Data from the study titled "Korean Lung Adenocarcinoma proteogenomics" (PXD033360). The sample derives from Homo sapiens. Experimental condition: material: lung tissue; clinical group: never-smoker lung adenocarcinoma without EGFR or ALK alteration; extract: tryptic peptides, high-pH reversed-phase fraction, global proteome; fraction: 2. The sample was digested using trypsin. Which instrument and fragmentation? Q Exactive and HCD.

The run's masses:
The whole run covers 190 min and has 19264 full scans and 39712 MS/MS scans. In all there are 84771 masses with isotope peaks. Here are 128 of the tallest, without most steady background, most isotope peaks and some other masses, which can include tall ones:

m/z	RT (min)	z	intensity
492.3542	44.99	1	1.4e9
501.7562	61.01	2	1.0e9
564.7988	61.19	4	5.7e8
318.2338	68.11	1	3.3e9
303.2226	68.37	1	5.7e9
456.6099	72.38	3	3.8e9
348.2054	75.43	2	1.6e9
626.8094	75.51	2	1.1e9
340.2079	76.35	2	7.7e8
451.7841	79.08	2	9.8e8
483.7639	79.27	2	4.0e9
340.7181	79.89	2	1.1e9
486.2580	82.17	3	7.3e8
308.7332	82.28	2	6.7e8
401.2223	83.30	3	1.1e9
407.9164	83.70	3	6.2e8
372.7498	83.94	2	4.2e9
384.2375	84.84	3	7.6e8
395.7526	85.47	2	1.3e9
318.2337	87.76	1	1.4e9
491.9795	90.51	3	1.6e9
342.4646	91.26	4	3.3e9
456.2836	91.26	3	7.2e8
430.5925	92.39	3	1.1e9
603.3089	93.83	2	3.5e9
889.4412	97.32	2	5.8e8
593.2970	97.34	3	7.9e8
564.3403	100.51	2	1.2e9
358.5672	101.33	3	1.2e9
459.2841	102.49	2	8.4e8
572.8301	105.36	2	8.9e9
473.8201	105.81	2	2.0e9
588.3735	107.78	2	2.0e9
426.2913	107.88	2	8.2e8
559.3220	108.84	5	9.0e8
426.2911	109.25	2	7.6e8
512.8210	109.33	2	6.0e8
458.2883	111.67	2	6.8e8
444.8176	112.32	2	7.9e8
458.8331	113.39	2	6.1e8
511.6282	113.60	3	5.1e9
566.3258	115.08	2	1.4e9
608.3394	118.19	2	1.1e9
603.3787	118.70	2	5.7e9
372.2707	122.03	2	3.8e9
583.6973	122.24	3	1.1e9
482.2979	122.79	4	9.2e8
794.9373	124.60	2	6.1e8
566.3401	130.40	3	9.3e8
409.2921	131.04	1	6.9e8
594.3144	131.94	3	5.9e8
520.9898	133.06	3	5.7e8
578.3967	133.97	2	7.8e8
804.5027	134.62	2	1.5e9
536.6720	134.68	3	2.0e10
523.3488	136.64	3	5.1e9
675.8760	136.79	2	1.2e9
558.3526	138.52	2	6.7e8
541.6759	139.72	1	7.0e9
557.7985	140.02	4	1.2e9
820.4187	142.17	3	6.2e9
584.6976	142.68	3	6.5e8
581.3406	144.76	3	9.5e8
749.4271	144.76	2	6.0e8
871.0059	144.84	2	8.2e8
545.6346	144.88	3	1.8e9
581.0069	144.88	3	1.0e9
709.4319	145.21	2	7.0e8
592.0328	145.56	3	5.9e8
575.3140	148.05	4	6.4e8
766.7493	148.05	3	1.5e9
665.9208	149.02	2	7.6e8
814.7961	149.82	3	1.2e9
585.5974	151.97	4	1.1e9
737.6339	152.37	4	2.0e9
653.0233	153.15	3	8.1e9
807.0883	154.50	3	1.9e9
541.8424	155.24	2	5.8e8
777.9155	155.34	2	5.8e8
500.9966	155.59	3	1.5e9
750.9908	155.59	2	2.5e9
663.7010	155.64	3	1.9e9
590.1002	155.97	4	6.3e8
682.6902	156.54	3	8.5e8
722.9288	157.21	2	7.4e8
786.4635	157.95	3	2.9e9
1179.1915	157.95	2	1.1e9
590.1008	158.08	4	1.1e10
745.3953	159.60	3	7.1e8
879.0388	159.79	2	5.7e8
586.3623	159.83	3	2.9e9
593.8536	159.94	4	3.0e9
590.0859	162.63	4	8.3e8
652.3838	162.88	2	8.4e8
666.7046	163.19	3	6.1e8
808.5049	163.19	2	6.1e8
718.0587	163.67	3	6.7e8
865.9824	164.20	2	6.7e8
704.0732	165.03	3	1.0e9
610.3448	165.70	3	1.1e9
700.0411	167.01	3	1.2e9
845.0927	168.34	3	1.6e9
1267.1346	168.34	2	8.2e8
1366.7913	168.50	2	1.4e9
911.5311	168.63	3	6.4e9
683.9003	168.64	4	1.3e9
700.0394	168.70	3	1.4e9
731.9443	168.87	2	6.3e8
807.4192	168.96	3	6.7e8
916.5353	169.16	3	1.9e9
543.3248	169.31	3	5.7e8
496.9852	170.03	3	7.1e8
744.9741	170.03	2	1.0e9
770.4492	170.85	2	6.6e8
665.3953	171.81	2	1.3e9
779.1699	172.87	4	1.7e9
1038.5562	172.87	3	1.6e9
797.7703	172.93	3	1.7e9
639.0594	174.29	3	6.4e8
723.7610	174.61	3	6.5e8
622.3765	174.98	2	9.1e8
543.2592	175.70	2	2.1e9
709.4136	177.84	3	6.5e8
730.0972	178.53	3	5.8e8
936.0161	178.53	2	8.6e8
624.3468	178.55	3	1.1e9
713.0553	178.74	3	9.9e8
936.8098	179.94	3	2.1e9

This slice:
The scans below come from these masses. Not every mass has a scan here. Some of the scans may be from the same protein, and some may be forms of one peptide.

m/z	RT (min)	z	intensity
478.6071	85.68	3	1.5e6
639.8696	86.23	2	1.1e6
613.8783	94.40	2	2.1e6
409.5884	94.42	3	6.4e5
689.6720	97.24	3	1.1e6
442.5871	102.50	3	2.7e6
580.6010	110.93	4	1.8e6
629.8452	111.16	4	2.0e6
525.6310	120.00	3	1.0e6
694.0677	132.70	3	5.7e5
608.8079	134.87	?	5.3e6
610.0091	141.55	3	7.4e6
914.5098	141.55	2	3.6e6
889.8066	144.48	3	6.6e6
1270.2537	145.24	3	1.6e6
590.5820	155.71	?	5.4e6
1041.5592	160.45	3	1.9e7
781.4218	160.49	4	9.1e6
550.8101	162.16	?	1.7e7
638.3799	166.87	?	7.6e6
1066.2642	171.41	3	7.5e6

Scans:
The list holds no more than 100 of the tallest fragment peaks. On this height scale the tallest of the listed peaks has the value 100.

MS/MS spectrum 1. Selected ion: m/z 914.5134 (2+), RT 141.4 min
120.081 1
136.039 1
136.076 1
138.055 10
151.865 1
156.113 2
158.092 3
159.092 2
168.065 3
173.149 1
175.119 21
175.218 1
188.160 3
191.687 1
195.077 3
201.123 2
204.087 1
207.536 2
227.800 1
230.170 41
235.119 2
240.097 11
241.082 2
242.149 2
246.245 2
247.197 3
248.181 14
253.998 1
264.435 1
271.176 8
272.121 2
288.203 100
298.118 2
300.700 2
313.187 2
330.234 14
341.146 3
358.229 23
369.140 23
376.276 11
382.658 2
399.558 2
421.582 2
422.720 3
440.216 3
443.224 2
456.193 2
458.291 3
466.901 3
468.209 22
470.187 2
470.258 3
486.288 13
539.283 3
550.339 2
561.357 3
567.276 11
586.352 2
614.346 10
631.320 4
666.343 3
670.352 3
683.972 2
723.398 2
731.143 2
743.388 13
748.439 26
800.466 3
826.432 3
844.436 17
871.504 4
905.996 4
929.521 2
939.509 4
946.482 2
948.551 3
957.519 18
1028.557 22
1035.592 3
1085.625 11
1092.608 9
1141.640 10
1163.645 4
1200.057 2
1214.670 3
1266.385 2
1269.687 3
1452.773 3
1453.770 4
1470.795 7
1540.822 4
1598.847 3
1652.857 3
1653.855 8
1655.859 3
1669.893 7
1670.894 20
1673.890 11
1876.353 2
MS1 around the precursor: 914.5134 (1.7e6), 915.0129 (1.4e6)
Likeliest peptide: (tmt)-QQQETLAIQVGDLR
Estimated confidence: high
Assignments:
y1 175.12
y2 288.20
y7 800.47
y8 871.50
y10 1085.63
y11 1214.67
y13 1470.80
b1 358.23
b2 486.29
b3 614.35
b4 743.39
b5 844.44
b6 957.52
b7 1028.56
b8 1141.64
b12 1540.82
y1-NH3 158.09
y2-NH3 271.18
y4-NH3 443.22
y6-NH3 670.35
y13-H2O 1452.77
y13-NH3 1453.77
b5-H2O 826.43
b6-H2O 939.51
a1 330.23
a2 458.29
a3 586.35
a6 929.52
precursor-NH3++ 906.00
internal IQ 242.15
internal AIQ 313.19
whole tag 230.17

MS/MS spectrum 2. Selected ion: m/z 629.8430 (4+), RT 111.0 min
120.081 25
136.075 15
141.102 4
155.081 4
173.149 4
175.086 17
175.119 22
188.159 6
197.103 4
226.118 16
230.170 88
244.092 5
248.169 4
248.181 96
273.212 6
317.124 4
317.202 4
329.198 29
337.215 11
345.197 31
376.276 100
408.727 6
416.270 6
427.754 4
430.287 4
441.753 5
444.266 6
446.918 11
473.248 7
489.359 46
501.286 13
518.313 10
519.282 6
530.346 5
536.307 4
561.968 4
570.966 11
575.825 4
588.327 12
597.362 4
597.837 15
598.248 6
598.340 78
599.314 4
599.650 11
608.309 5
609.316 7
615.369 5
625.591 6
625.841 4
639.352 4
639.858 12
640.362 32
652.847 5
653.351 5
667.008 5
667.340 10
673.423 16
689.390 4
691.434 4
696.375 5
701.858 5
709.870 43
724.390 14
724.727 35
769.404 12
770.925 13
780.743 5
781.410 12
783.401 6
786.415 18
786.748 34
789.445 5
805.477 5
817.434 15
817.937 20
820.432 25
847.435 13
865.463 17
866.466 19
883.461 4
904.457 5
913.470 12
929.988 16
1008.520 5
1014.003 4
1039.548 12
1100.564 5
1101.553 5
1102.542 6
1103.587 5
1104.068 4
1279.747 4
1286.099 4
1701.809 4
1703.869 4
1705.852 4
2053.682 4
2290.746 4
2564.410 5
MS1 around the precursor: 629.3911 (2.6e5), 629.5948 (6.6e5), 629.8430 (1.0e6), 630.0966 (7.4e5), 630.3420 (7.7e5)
Likeliest peptide: unknown

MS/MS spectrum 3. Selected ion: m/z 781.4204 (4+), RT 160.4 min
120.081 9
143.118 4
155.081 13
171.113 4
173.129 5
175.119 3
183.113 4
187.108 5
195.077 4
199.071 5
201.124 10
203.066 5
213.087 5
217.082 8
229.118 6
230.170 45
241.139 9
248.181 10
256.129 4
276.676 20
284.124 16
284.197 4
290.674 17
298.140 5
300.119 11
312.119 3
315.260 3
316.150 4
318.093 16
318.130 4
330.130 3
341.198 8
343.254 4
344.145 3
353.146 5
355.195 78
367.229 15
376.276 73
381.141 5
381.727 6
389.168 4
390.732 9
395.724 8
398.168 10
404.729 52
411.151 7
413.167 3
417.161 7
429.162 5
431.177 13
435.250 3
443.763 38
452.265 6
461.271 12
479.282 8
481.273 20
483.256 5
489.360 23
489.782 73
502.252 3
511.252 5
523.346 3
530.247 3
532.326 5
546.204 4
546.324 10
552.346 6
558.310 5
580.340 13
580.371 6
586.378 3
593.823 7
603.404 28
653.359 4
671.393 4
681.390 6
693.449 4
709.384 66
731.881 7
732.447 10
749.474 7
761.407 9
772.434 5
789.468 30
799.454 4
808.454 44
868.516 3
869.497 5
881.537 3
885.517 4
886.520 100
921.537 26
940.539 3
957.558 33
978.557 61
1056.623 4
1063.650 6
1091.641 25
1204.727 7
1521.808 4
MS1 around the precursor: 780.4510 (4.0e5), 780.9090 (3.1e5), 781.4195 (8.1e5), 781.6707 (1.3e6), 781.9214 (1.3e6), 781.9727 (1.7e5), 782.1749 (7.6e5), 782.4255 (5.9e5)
Likeliest peptide: (tmt)-HNVEVLGILSDDVETDTVAPGENLK(tmt)
Estimated confidence: high
Assignments:
y1 376.28
y2 489.36
y3 603.40
y4 732.45
y5 789.47
y6 886.52
y6++ 443.76
y7 957.56
y7++ 479.28
y8 1056.62
b1 367.23
b2 481.27
b2++ 241.14
b3 580.34
b3++ 290.67
b4 709.38
b4++ 355.20
b5 808.45
b5++ 404.73
b6 921.54
b6++ 461.27
b7 978.56
b7++ 489.78
b8 1091.64
b8++ 546.32
b9 1204.73
b12 1521.81
b12++ 761.41
y3-NH3 586.38
y5-NH3 772.43
y6-H2O 868.52
y6-NH3 869.50
y6-NH3++ 435.25
b5-H2O++ 395.72
b6-H2O++ 452.27
a3 552.35
a4 681.39
a8 1063.65
internal LG-CO 143.12
internal PG 155.08
internal LG 171.11
internal LS-CO 173.13
internal LS-H2O 183.11
internal TD-H2O 199.07
internal LS 201.12
internal SD 203.07
internal TD 217.08
internal VE 229.12
internal PGE 284.12
internal LGI 284.20
internal LSD-H2O 298.14
internal TDT-H2O 300.12
internal LSD 316.15
internal SDD 318.09
internal TDT 318.13
internal DDV 330.13
internal DVE 344.15
internal PGEN 398.17
internal SDDV 417.16
internal LSDD 431.18
internal PGENL 511.25
whole tag 230.17

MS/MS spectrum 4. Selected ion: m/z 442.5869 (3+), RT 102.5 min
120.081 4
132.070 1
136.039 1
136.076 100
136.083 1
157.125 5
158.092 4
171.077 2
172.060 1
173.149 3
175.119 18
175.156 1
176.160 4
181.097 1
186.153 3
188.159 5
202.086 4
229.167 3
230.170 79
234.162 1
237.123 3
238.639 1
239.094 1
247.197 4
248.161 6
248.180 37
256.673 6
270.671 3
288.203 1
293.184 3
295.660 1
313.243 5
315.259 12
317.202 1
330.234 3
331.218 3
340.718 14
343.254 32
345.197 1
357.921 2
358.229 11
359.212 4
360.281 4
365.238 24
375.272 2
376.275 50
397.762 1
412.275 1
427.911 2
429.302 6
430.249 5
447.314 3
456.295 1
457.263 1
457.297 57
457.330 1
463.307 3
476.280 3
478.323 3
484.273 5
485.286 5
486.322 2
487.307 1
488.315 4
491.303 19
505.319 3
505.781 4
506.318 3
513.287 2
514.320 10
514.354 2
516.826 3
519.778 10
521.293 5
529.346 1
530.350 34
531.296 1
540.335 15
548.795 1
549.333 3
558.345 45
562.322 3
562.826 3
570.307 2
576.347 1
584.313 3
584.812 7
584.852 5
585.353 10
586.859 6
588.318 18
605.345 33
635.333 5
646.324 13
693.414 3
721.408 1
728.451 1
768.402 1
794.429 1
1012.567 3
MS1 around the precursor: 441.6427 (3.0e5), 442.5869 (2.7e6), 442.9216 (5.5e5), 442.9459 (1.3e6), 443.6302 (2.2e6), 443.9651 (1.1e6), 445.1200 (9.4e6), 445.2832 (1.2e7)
Likeliest peptide: (tmt)-LNTYNDK(tmt)
Estimated confidence: fairly high
Assignments:
y1 376.28
y2 491.30
y3 605.35
y4 768.40
b1 343.25
b2 457.30
b3 558.35
b4 721.41
y3-NH3 588.32
b3-H2O 540.34
a1 315.26
a2 429.30
a3 530.35
a4 693.41
Imm-Y 136.08
whole tag 230.17

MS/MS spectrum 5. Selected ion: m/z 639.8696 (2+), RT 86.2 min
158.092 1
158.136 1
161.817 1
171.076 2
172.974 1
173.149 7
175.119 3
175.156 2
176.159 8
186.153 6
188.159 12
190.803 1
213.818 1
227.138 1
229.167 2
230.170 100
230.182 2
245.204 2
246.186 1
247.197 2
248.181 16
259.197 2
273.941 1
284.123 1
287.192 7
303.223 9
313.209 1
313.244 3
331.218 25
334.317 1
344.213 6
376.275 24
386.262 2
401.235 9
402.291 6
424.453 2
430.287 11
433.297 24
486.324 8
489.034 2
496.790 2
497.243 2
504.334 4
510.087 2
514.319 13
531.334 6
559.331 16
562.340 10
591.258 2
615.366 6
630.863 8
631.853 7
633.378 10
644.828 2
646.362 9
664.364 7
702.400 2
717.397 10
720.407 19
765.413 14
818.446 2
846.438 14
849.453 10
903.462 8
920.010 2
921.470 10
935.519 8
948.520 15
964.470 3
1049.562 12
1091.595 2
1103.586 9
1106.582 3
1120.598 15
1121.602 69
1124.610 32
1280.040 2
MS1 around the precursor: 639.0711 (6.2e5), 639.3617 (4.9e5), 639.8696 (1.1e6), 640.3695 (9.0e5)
Likeliest peptide: (tmt)-TVESAEGK(tmt)
Estimated confidence: high
Assignments:
y1 376.28
y2 433.30
y3 562.34
y4 633.38
y5 720.41
y6 849.45
y7 948.52
b1 331.22
b2 430.29
b3 559.33
b4 646.36
b5 717.40
b6 846.44
b7 903.46
y4-H2O 615.37
y5-H2O 702.40
a1 303.22
a2 402.29
a3 531.33
a6 818.45
precursor-H2O++ 630.86
whole tag 230.17

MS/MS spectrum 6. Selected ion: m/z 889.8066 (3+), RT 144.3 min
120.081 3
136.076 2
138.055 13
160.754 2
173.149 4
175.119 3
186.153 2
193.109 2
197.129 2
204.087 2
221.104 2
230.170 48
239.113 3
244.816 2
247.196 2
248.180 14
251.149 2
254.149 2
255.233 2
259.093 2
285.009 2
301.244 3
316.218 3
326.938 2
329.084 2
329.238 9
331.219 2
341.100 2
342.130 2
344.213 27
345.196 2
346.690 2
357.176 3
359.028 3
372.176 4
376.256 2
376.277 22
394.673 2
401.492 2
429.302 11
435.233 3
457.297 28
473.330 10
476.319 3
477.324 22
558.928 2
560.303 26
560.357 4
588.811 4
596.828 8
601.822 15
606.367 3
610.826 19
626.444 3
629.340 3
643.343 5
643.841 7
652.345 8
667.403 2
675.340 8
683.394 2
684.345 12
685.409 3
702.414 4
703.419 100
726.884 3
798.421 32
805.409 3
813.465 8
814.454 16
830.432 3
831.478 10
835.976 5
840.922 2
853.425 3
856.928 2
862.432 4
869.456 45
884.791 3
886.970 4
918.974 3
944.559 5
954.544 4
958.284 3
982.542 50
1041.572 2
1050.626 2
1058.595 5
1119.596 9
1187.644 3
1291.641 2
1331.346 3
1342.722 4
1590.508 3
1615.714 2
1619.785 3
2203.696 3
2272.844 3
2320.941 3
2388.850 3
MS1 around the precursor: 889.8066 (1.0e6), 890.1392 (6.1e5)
Likeliest peptide: (tmt)-NLPEDAIHTM(ox)IENLQPETK(tmt)
Estimated confidence: high
Assignments:
y1 376.28
y2 477.32
y3 606.37
y4 703.42
y5 831.48
y6 944.56
y7 1058.60
y8 1187.64
b1 344.21
b2 457.30
b4 683.39
b5 798.42
b6 869.46
b7 982.54
b8 1119.60
b8++ 560.30
b9++ 610.83
b10++ 684.35
b12++ 805.41
b13++ 862.43
b14++ 918.97
y4-H2O 685.41
y5-H2O 813.47
y5-NH3 814.45
y7-NH3 1041.57
b9-H2O++ 601.82
b10-H2O++ 675.34
b13-H2O++ 853.43
a1 316.22
a2 429.30
a7 954.54
internal HT-H2O 221.10
internal HT 239.11
internal IH 251.15
internal PED 342.13
internal IEN 357.18
whole tag 230.17

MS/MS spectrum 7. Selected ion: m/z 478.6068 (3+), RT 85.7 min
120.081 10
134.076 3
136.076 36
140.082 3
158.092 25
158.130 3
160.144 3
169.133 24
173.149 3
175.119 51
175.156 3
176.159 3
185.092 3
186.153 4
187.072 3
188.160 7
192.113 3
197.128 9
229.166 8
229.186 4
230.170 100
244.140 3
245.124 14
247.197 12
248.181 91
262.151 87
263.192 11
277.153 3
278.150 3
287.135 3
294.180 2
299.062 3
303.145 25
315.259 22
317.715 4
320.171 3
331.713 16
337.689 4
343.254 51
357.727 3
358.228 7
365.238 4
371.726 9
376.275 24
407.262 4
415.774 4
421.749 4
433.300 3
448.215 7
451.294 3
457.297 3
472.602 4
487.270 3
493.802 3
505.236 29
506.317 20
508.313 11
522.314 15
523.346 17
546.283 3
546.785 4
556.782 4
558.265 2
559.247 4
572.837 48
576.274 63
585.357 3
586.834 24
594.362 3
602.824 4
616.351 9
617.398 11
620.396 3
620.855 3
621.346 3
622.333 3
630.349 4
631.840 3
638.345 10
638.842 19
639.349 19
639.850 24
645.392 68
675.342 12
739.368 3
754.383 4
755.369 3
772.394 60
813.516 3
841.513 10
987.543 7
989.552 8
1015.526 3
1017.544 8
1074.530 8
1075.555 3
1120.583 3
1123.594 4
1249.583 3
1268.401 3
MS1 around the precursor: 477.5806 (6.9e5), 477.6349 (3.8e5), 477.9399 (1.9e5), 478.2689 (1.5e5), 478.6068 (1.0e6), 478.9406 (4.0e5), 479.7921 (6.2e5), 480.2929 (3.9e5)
Likeliest peptide: (tmt)-IYRPVAGGESR
Estimated confidence: high
Assignments:
y1 175.12
y2 262.15
y4 448.22
y5 505.24
y6 576.27
y7 675.34
y8 772.39
y10++ 546.28
b1 343.25
b2 506.32
b3++ 331.71
b7++ 493.80
b8++ 522.31
b9++ 586.83
b10++ 630.35
y1-NH3 158.09
y2-H2O 244.14
y2-NH3 245.12
y6-H2O 558.27
y6-NH3 559.25
y8-H2O 754.38
y8-NH3 755.37
y10-NH3 1074.53
b3-NH3 645.39
b4-NH3++ 371.73
b5-NH3 841.51
b10-H2O++ 621.35
a1 315.26
precursor-H2O+++ 472.60
internal PV-CO 169.13
internal GE 187.07
internal PV 197.13
internal YR 320.17
Imm-Y 136.08
whole tag 230.17

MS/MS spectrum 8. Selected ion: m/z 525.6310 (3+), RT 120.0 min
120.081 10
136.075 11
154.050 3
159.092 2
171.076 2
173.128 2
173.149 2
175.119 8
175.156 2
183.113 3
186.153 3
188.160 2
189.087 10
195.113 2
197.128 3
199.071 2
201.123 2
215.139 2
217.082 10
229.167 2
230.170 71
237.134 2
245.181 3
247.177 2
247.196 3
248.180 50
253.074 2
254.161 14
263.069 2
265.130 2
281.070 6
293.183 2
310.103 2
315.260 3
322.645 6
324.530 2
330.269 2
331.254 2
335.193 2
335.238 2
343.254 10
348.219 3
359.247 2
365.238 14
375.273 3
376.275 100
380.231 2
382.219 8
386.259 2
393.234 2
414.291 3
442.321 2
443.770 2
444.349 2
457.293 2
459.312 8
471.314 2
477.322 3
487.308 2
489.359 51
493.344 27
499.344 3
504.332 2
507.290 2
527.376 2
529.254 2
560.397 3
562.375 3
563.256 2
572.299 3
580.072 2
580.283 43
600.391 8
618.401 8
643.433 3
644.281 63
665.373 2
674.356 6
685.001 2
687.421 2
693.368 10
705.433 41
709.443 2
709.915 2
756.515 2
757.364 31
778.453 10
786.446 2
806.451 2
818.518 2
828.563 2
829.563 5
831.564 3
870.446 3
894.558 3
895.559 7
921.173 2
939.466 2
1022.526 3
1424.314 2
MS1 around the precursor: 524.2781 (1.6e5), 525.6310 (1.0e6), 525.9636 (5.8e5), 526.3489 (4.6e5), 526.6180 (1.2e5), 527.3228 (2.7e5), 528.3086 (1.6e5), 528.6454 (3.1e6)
Likeliest peptide: RPQM(ox)DLISELK(tmt)
Estimated confidence: high
Assignments:
y1 376.28
y2 489.36
y2++ 245.18
y3 618.40
y4 705.43
y5 818.52
b2 254.16
b3 382.22
b4 529.25
b4++ 265.13
b5 644.28
b5++ 322.65
b6 757.36
b7 870.45
y1-NH3 359.25
y3-H2O 600.39
y4-H2O 687.42
b2-NH3 237.13
b5-CH4SO 580.28
b6-CH4SO 693.37
b7-CH4SO 806.45
b8-H2O 939.47
b9-CH4SO 1022.53
internal IS-CO 173.13
internal IS-H2O 183.11
internal SE-CO 189.09
internal SE-H2O 199.07
internal IS 201.12
internal SE 217.08
internal M(ox)D 263.07
whole tag 230.17

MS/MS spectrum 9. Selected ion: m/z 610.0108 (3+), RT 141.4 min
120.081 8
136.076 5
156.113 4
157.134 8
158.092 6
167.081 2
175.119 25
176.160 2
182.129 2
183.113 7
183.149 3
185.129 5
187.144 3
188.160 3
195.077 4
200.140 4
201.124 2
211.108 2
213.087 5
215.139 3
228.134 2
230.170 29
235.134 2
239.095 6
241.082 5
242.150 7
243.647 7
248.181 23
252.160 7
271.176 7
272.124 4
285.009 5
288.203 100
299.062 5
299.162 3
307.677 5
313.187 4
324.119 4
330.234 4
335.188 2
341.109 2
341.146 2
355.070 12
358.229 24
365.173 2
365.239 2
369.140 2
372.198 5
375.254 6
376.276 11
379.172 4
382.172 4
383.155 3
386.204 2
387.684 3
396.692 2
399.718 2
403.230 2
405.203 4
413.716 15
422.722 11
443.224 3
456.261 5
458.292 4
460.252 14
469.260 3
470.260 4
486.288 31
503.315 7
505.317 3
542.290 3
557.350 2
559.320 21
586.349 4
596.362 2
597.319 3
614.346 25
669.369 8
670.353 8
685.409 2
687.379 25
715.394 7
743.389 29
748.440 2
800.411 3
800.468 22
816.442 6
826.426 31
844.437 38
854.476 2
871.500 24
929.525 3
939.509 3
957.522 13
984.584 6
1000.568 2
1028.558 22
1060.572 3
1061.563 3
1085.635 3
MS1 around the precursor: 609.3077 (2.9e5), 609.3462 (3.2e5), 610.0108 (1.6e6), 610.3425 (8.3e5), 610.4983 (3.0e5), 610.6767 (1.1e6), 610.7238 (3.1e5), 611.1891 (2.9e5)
The same neutral mass as scan 1, at another charge and at about the same time. The peaks in common include scan 1's b5, b6, b7, y1, y2, y7, y8 and y10.
Likeliest peptide: (tmt)-QQQETLAIQVGDLR
Estimated confidence: high
Assignments:
y1 175.12
y2 288.20
y3 403.23
y4 460.25
y5 559.32
y6 687.38
y7 800.47
y8 871.50
y9 984.58
y10 1085.64
b1 358.23
b2 486.29
b3 614.35
b4 743.39
b5 844.44
b6 957.52
b7 1028.56
y1-NH3 158.09
y2-NH3 271.18
y3-NH3 386.20
y4-NH3 443.22
y5-NH3 542.29
y6-H2O 669.37
y6-NH3 670.35
y6-H2O++ 335.19
y8-NH3 854.48
b2-NH3 469.26
b3-NH3 597.32
b5-H2O 826.43
b6-H2O 939.51
a1 330.23
a2 458.29
a3 586.35
a4 715.39
a5 816.44
a6 929.53
a7 1000.57
internal LA-CO 157.13
internal LA 185.13
internal TL-CO 187.14
internal QV-CO 200.14
internal TL 215.14
internal QV 228.13
internal IQ 242.15
internal VGD 272.12
internal AIQ 313.19
whole tag 230.17

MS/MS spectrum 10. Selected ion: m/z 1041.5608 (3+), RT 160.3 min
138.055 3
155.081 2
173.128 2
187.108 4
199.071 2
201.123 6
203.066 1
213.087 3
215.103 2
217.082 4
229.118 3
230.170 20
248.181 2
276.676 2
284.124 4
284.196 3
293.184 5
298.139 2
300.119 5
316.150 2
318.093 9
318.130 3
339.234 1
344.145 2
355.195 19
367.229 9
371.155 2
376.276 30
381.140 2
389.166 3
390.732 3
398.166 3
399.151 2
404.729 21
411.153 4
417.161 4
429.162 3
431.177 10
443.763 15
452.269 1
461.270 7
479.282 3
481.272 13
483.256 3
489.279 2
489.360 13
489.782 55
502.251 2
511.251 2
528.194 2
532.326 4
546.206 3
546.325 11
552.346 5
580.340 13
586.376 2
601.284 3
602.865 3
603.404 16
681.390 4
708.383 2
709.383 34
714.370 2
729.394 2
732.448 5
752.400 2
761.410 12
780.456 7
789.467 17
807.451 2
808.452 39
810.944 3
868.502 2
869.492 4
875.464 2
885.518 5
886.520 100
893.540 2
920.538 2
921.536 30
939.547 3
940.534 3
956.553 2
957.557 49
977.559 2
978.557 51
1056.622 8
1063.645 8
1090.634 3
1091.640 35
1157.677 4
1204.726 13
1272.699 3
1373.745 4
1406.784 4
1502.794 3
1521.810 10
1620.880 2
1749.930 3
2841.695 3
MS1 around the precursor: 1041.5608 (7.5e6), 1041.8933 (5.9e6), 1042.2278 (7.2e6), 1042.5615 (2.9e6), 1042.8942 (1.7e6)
The same neutral mass as scan 3, in a different charge state and at about the same time. Shared peaks include that scan's y3, y4, y5, y6, y6++, y7, y7++ and y8.
Likeliest peptide: (tmt)-HNVEVLGILSDDVETDTVAPGENLK(tmt)
Estimated confidence: high
Assignments:
y1 376.28
y2 489.36
y3 603.40
y4 732.45
y5 789.47
y6 886.52
y6++ 443.76
y7 957.56
y7++ 479.28
y8 1056.62
y9 1157.68
y10 1272.70
y11 1373.75
y12 1502.79
b1 367.23
b2 481.27
b3 580.34
b4 709.38
b4++ 355.20
b5 808.45
b5++ 404.73
b6 921.54
b6++ 461.27
b7 978.56
b7++ 489.78
b8 1091.64
b8++ 546.33
b9 1204.73
b9++ 602.87
b11 1406.78
b12 1521.81
b12++ 761.41
b13 1620.88
b13++ 810.94
b14 1749.93
b14++ 875.46
y3-NH3 586.38
y6-H2O 868.50
y6-NH3 869.49
y7-H2O 939.55
y7-NH3 940.53
b6-H2O++ 452.27
b12-H2O++ 752.40
a1 339.23
a3 552.35
a4 681.39
a5 780.46
a6 893.54
a8 1063.65
internal PG 155.08
internal LS-CO 173.13
internal DV-CO 187.11
internal TD-H2O 199.07
internal LS 201.12
internal SD 203.07
internal DV 215.10
internal TD 217.08
internal VE 229.12
internal PGE 284.12
internal LGI 284.20
internal LSD-H2O 298.14
internal TDT-H2O 300.12
internal LSD 316.15
internal SDD 318.09
internal TDT 318.13
internal DVE 344.15
internal PGEN 398.17
internal SDDV 417.16
internal LSDD 431.18
internal PGENL 511.25
whole tag 230.17

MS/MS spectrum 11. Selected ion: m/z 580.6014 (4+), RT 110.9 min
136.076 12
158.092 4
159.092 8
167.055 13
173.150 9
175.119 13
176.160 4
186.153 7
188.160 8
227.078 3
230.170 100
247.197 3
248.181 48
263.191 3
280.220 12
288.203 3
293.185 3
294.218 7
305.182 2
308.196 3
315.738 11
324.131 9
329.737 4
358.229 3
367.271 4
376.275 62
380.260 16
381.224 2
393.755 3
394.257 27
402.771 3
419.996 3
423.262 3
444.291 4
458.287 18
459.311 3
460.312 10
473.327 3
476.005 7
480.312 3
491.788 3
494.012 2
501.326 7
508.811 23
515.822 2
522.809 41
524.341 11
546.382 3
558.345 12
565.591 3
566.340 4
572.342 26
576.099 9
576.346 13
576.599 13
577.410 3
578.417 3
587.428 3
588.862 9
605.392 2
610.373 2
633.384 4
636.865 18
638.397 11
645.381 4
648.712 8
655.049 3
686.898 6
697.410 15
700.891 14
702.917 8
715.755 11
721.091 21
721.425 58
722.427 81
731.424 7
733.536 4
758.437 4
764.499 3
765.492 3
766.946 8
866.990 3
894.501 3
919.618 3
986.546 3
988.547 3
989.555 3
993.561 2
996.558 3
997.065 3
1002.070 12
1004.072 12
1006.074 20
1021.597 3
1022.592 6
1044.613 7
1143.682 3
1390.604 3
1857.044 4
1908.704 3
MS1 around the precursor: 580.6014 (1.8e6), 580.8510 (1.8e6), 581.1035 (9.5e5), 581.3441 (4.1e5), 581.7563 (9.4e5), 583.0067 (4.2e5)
Likeliest peptide: (tmt)-K(tmt)AEQEVEQWK(tmt)K(tmt)
Estimated confidence: high
Assignments:
y1 376.28
y2 733.54
y2++ 367.27
y3 919.62
y3++ 460.31
y4++ 524.34
y5++ 588.86
y6++ 638.40
y7++ 702.92
y8++ 766.95
y10++ 866.99
b1 587.43
b1++ 294.22
b2++ 329.74
b3++ 394.26
b4++ 458.29
b5 1044.61
b5++ 522.81
b6 1143.68
b6++ 572.34
b7++ 636.87
b8++ 700.89
b10+++ 648.71
y4-NH3++ 515.82
y8-NH3++ 758.44
precursor-H2O++++ 576.10
precursor-NH3++++ 576.35
Imm-W 159.09
whole tag 230.17
precursor-NH3++++ isotope 576.60

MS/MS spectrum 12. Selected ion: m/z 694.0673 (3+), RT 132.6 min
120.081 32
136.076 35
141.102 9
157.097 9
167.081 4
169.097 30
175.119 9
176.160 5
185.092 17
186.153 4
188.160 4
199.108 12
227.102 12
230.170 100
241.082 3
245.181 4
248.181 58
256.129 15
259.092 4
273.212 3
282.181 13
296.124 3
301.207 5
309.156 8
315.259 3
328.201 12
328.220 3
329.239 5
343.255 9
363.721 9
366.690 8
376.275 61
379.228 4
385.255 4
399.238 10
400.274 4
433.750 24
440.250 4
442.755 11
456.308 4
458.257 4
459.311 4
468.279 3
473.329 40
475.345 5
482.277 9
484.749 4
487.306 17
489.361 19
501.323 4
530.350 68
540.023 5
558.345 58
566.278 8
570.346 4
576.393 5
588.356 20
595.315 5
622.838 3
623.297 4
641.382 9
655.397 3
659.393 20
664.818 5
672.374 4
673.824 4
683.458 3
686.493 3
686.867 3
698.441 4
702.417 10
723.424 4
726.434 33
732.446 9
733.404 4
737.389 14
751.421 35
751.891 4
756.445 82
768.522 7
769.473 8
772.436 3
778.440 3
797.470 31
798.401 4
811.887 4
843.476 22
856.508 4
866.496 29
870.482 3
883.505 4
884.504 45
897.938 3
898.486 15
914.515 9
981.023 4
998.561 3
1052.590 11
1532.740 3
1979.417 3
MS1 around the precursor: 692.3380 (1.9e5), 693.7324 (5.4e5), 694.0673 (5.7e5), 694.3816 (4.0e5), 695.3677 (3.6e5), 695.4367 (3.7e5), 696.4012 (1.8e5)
Likeliest peptide: (tmt)-LGSAPAASPALASPEGPK(tmt) as its M+1 isotope
Estimated confidence: high
Assignments:
y1 376.28
y2 473.33
y3 530.35
y4 659.39
y5 756.45
y6 843.48
y7 914.52
b1 343.26
b2 400.27
b3 487.31
b4 558.35
b5 655.40
b6 726.43
b7 797.47
b8 884.50
b10 1052.59
y4-H2O 641.38
b8-H2O 866.50
a1 315.26
a3 459.31
a6 698.44
a7 769.47
a8 856.51
internal AP-CO 141.10
internal SP-CO 157.10
internal SP-H2O 167.08
internal AP 169.10
internal SP 185.09
internal PE-CO 199.11
internal PE 227.10
internal SAP 256.13
internal PAL 282.18
internal PALAS 440.25
whole tag 230.17

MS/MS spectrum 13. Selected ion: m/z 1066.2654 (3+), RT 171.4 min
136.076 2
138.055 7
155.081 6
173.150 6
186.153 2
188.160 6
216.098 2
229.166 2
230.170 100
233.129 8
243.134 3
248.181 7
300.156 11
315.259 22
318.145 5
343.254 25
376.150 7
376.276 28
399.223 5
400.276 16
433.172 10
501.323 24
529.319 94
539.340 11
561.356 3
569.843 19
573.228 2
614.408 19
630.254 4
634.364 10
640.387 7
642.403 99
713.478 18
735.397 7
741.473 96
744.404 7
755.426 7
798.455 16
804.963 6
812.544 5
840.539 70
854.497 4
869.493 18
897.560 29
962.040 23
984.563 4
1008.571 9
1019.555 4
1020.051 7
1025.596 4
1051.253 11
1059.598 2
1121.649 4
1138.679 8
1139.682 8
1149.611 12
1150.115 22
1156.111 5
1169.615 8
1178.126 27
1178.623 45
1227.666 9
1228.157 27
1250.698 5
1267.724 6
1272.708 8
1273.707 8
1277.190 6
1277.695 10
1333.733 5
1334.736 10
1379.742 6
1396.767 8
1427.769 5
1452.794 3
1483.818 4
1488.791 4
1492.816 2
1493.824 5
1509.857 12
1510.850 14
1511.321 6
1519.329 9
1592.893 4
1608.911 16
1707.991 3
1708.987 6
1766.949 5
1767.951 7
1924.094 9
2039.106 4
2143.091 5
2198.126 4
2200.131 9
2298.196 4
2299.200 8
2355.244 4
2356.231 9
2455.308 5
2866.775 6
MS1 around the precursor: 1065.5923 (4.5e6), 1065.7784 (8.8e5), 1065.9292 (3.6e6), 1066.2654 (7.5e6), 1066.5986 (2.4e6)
Likeliest peptide: (tmt)-LGELVVGPYDNTVVLEELRAGTTYK(tmt) as its M+2 isotope
Estimated confidence: high
Assignments:
y1 376.28
y2 539.34
y3 640.39
y5 798.46
y6 869.49
y7 1025.60
y8 1138.68
y8++ 569.84
y9 1267.72
y9++ 634.36
y10 1396.77
y11 1509.86
y11++ 755.43
y12 1608.91
y12++ 804.96
y13 1707.99
y13++ 854.50
y15++ 962.04
y16++ 1019.56
y18++ 1149.61
y19 2355.24
y19++ 1178.13
y21++ 1277.19
y22++ 1333.73
b1 343.25
b2 400.28
b3 529.32
b4 642.40
b5 741.47
b6 840.54
b7 897.56
b10 1272.71
b21++ 1227.67
y7-NH3 1008.57
y8-NH3 1121.65
y9-NH3 1250.70
y10-NH3 1379.74
y11-NH3 1492.82
y19-NH3++ 1169.62
b17-H2O 2039.11
a1 315.26
a3 501.32
a4 614.41
a5 713.48
a6 812.54
precursor-H2O+++ 1059.60
internal GP 155.08
internal NT 216.10
internal EL 243.13
internal GEL 300.16
internal GPY 318.15
internal PYD 376.15
internal GELV 399.22
internal GPYD 433.17
Imm-Y 136.08
whole tag 230.17
y16++ isotope 1020.05
y8 isotope 1139.68
y18++ isotope 1150.12
y19++ isotope 1178.62
b21++ isotope 1228.16
b10 isotope 1273.71
y21++ isotope 1277.70
y11-NH3 isotope 1493.82
y11 isotope 1510.85
y13 isotope 1708.99
y19 isotope 2356.23

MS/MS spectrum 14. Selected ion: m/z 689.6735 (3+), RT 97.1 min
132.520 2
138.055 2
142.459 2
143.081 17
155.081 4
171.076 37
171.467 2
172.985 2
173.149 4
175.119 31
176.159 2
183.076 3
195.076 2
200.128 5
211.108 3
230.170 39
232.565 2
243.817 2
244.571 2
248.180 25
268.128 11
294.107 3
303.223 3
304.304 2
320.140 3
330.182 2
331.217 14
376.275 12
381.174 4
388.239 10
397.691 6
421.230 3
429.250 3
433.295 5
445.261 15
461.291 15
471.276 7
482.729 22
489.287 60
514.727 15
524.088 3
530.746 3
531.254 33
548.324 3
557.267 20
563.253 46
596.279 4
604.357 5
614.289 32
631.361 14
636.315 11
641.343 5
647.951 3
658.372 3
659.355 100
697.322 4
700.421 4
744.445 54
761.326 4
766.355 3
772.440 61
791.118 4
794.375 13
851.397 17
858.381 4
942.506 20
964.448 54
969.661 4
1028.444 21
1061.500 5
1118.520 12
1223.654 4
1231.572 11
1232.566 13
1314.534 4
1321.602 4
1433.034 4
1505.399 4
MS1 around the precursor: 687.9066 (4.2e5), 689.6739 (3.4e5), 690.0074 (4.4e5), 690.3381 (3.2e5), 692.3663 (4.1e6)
Likeliest peptide: (tmt)-TGTP(ox)GLP(ox)GPP(ox)GPM(ox)GPP(ox)GDR
Estimated confidence: medium
Assignments:
y1 175.12
y5 557.27
y6 614.29
y7 761.33
y8 858.38
y10 1028.44
y10++ 514.73
y11++ 563.25
b1 331.22
b2 388.24
b3 489.29
b5 659.36
b6 772.44
b8 942.51
y6-H2O 596.28
y7-CH4SO 697.32
y8-CH4SO 794.38
y9-CH4SO 851.40
y10-CH4SO 964.45
y10-CH4SO++ 482.73
y11-CH4SO 1061.50
y11-CH4SO++ 531.25
y12-CH4SO 1118.52
y13-CH4SO 1231.57
b3-H2O 471.28
b5-H2O 641.34
a1 303.22
a3 461.29
a5 631.36
a6 744.45
internal P(ox)G-CO 143.08
internal GP 155.08
internal P(ox)G 171.08
internal PP(ox) 211.11
internal P(ox)GP 268.13
internal P(ox)GPP(ox) 381.17
whole tag 230.17
y13-CH4SO isotope 1232.57

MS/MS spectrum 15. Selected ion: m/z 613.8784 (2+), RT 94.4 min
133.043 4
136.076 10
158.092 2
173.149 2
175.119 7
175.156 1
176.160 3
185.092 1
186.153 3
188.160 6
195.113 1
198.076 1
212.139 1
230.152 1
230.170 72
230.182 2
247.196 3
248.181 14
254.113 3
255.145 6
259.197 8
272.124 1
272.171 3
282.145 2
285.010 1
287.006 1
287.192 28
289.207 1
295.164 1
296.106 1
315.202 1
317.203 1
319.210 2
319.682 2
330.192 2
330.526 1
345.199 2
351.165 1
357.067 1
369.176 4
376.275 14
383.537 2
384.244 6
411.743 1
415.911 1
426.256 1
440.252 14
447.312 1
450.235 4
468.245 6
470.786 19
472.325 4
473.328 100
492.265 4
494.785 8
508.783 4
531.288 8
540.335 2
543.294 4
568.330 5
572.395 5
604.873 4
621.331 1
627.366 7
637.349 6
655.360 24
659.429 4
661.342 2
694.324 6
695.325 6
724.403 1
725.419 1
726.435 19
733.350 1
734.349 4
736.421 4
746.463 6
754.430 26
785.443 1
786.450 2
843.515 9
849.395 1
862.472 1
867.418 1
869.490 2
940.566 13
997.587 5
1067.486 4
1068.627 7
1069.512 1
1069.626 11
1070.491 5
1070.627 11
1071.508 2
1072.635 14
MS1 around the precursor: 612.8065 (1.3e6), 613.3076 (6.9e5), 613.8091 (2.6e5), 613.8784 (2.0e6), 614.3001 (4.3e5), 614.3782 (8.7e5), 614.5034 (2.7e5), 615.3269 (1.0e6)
Likeliest peptide: (tmt)-GPPSSVPK(tmt)
Estimated confidence: high
Assignments:
y1 376.28
y2 473.33
y3 572.40
y4 659.43
y5 746.46
y6 843.52
y7 940.57
y7++ 470.79
b1 287.19
b2 384.24
b4 568.33
b5 655.36
b6 754.43
b5-H2O 637.35
b6-H2O 736.42
a1 259.20
a4 540.34
a5 627.37
a6 726.44
precursor-H2O++ 604.87
internal PS 185.09
internal PP 195.11
internal PSS-H2O 254.11
internal PSS 272.12
internal PPS 282.15
internal PPSS 369.18
internal PPSSV 468.25
whole tag 230.17

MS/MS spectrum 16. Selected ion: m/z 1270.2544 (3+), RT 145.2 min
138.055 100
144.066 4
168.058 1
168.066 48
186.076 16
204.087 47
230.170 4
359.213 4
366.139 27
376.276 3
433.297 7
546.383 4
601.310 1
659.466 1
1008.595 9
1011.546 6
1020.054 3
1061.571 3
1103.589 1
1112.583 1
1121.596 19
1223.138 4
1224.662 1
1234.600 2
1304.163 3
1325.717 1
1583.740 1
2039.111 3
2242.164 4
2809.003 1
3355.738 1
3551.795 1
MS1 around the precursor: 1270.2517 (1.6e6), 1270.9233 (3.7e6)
Likeliest peptide: (tmt)-EAGNITTDGYEILGK(tmt) carrying about 1769 Da of N-glycan of unsettled composition, taking the precursor as the M+1 isotope peak
Estimated confidence: fairly high
Assignments:
y1 376.28
y2 433.30
y3 546.38
y4 659.47
y7 1008.60
y9 1224.66
y10 1325.72
b1 359.21
b4 601.31
oxonium HexNAc fragment 138.06
oxonium HexNAc fragment 144.07
oxonium HexNAc-2H2O 168.07
oxonium HexNAc-H2O 186.08
oxonium HexNAc 204.09
oxonium HexHexNAc 366.14
Y0++ 1020.05
Y1++ 1121.60
Y2++ 1223.14
Y3++ 1304.16
Y0 2039.11
whole tag 230.17

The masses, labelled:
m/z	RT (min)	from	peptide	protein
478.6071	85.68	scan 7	(tmt)-IYRPVAGGESR	COL12A1
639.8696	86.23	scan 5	(tmt)-TVESAEGK(tmt)	TMF1
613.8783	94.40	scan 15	(tmt)-GPPSSVPK(tmt)	FMNL1
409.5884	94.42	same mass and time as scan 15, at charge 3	(tmt)-GPPSSVPK(tmt)	FMNL1
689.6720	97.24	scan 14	(tmt)-TGTP(ox)GLP(ox)GPP(ox)GPM(ox)GPP(ox)GDR (uncertain)	COL12A1, if the peptide is right
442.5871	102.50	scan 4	(tmt)-LNTYNDK(tmt)	COL12A1
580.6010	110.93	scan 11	(tmt)-K(tmt)AEQEVEQWK(tmt)K(tmt)	FMNL1
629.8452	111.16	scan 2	unknown	-
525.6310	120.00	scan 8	RPQM(ox)DLISELK(tmt)	FMNL1
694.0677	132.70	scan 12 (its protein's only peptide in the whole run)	(tmt)-LGSAPAASPALASPEGPK(tmt) as its M+1 isotope	CCDC9B (rests on one peptide)
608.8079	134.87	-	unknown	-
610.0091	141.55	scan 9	(tmt)-QQQETLAIQVGDLR	TMF1
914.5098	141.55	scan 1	(tmt)-QQQETLAIQVGDLR	TMF1
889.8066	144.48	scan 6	(tmt)-NLPEDAIHTM(ox)IENLQPETK(tmt)	COL12A1
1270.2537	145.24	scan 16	(tmt)-EAGNITTDGYEILGK(tmt) plus an N-glycan near 1769 Da; its composition is open, taking the precursor as the M+1 isotope peak	COL12A1
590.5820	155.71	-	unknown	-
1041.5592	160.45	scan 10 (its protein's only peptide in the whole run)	(tmt)-HNVEVLGILSDDVETDTVAPGENLK(tmt)	GSPT1 (rests on one peptide)
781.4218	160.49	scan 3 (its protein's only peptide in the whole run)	(tmt)-HNVEVLGILSDDVETDTVAPGENLK(tmt)	GSPT1 (rests on one peptide)
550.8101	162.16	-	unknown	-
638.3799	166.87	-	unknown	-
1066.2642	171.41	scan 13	(tmt)-LGELVVGPYDNTVVLEELRAGTTYK(tmt) as its M+2 isotope	COL12A1

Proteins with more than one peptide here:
- Scans 1, 5 and 9: 2 peptides of TATA element modulatory factor (TMF1, P82094). These scans cover residues 369-376 and 709-722 of its 1093 residues.
- Scans 4, 6, 7, 13 and 16: 5 peptides of Collagen alpha-1(XII) chain (COL12A1, Q99715). These scans cover residues 756-766, 952-970, 1130-1154, 2378-2384 and 2676-2690 of its 3063 residues. Scan 14 may belong here too.
- Scans 8, 11 and 15: 3 peptides of Formin-like protein 1 (FMNL1, O95466). These scans cover residues 191-198, 999-1009 and 1037-1047 of its 1100 residues.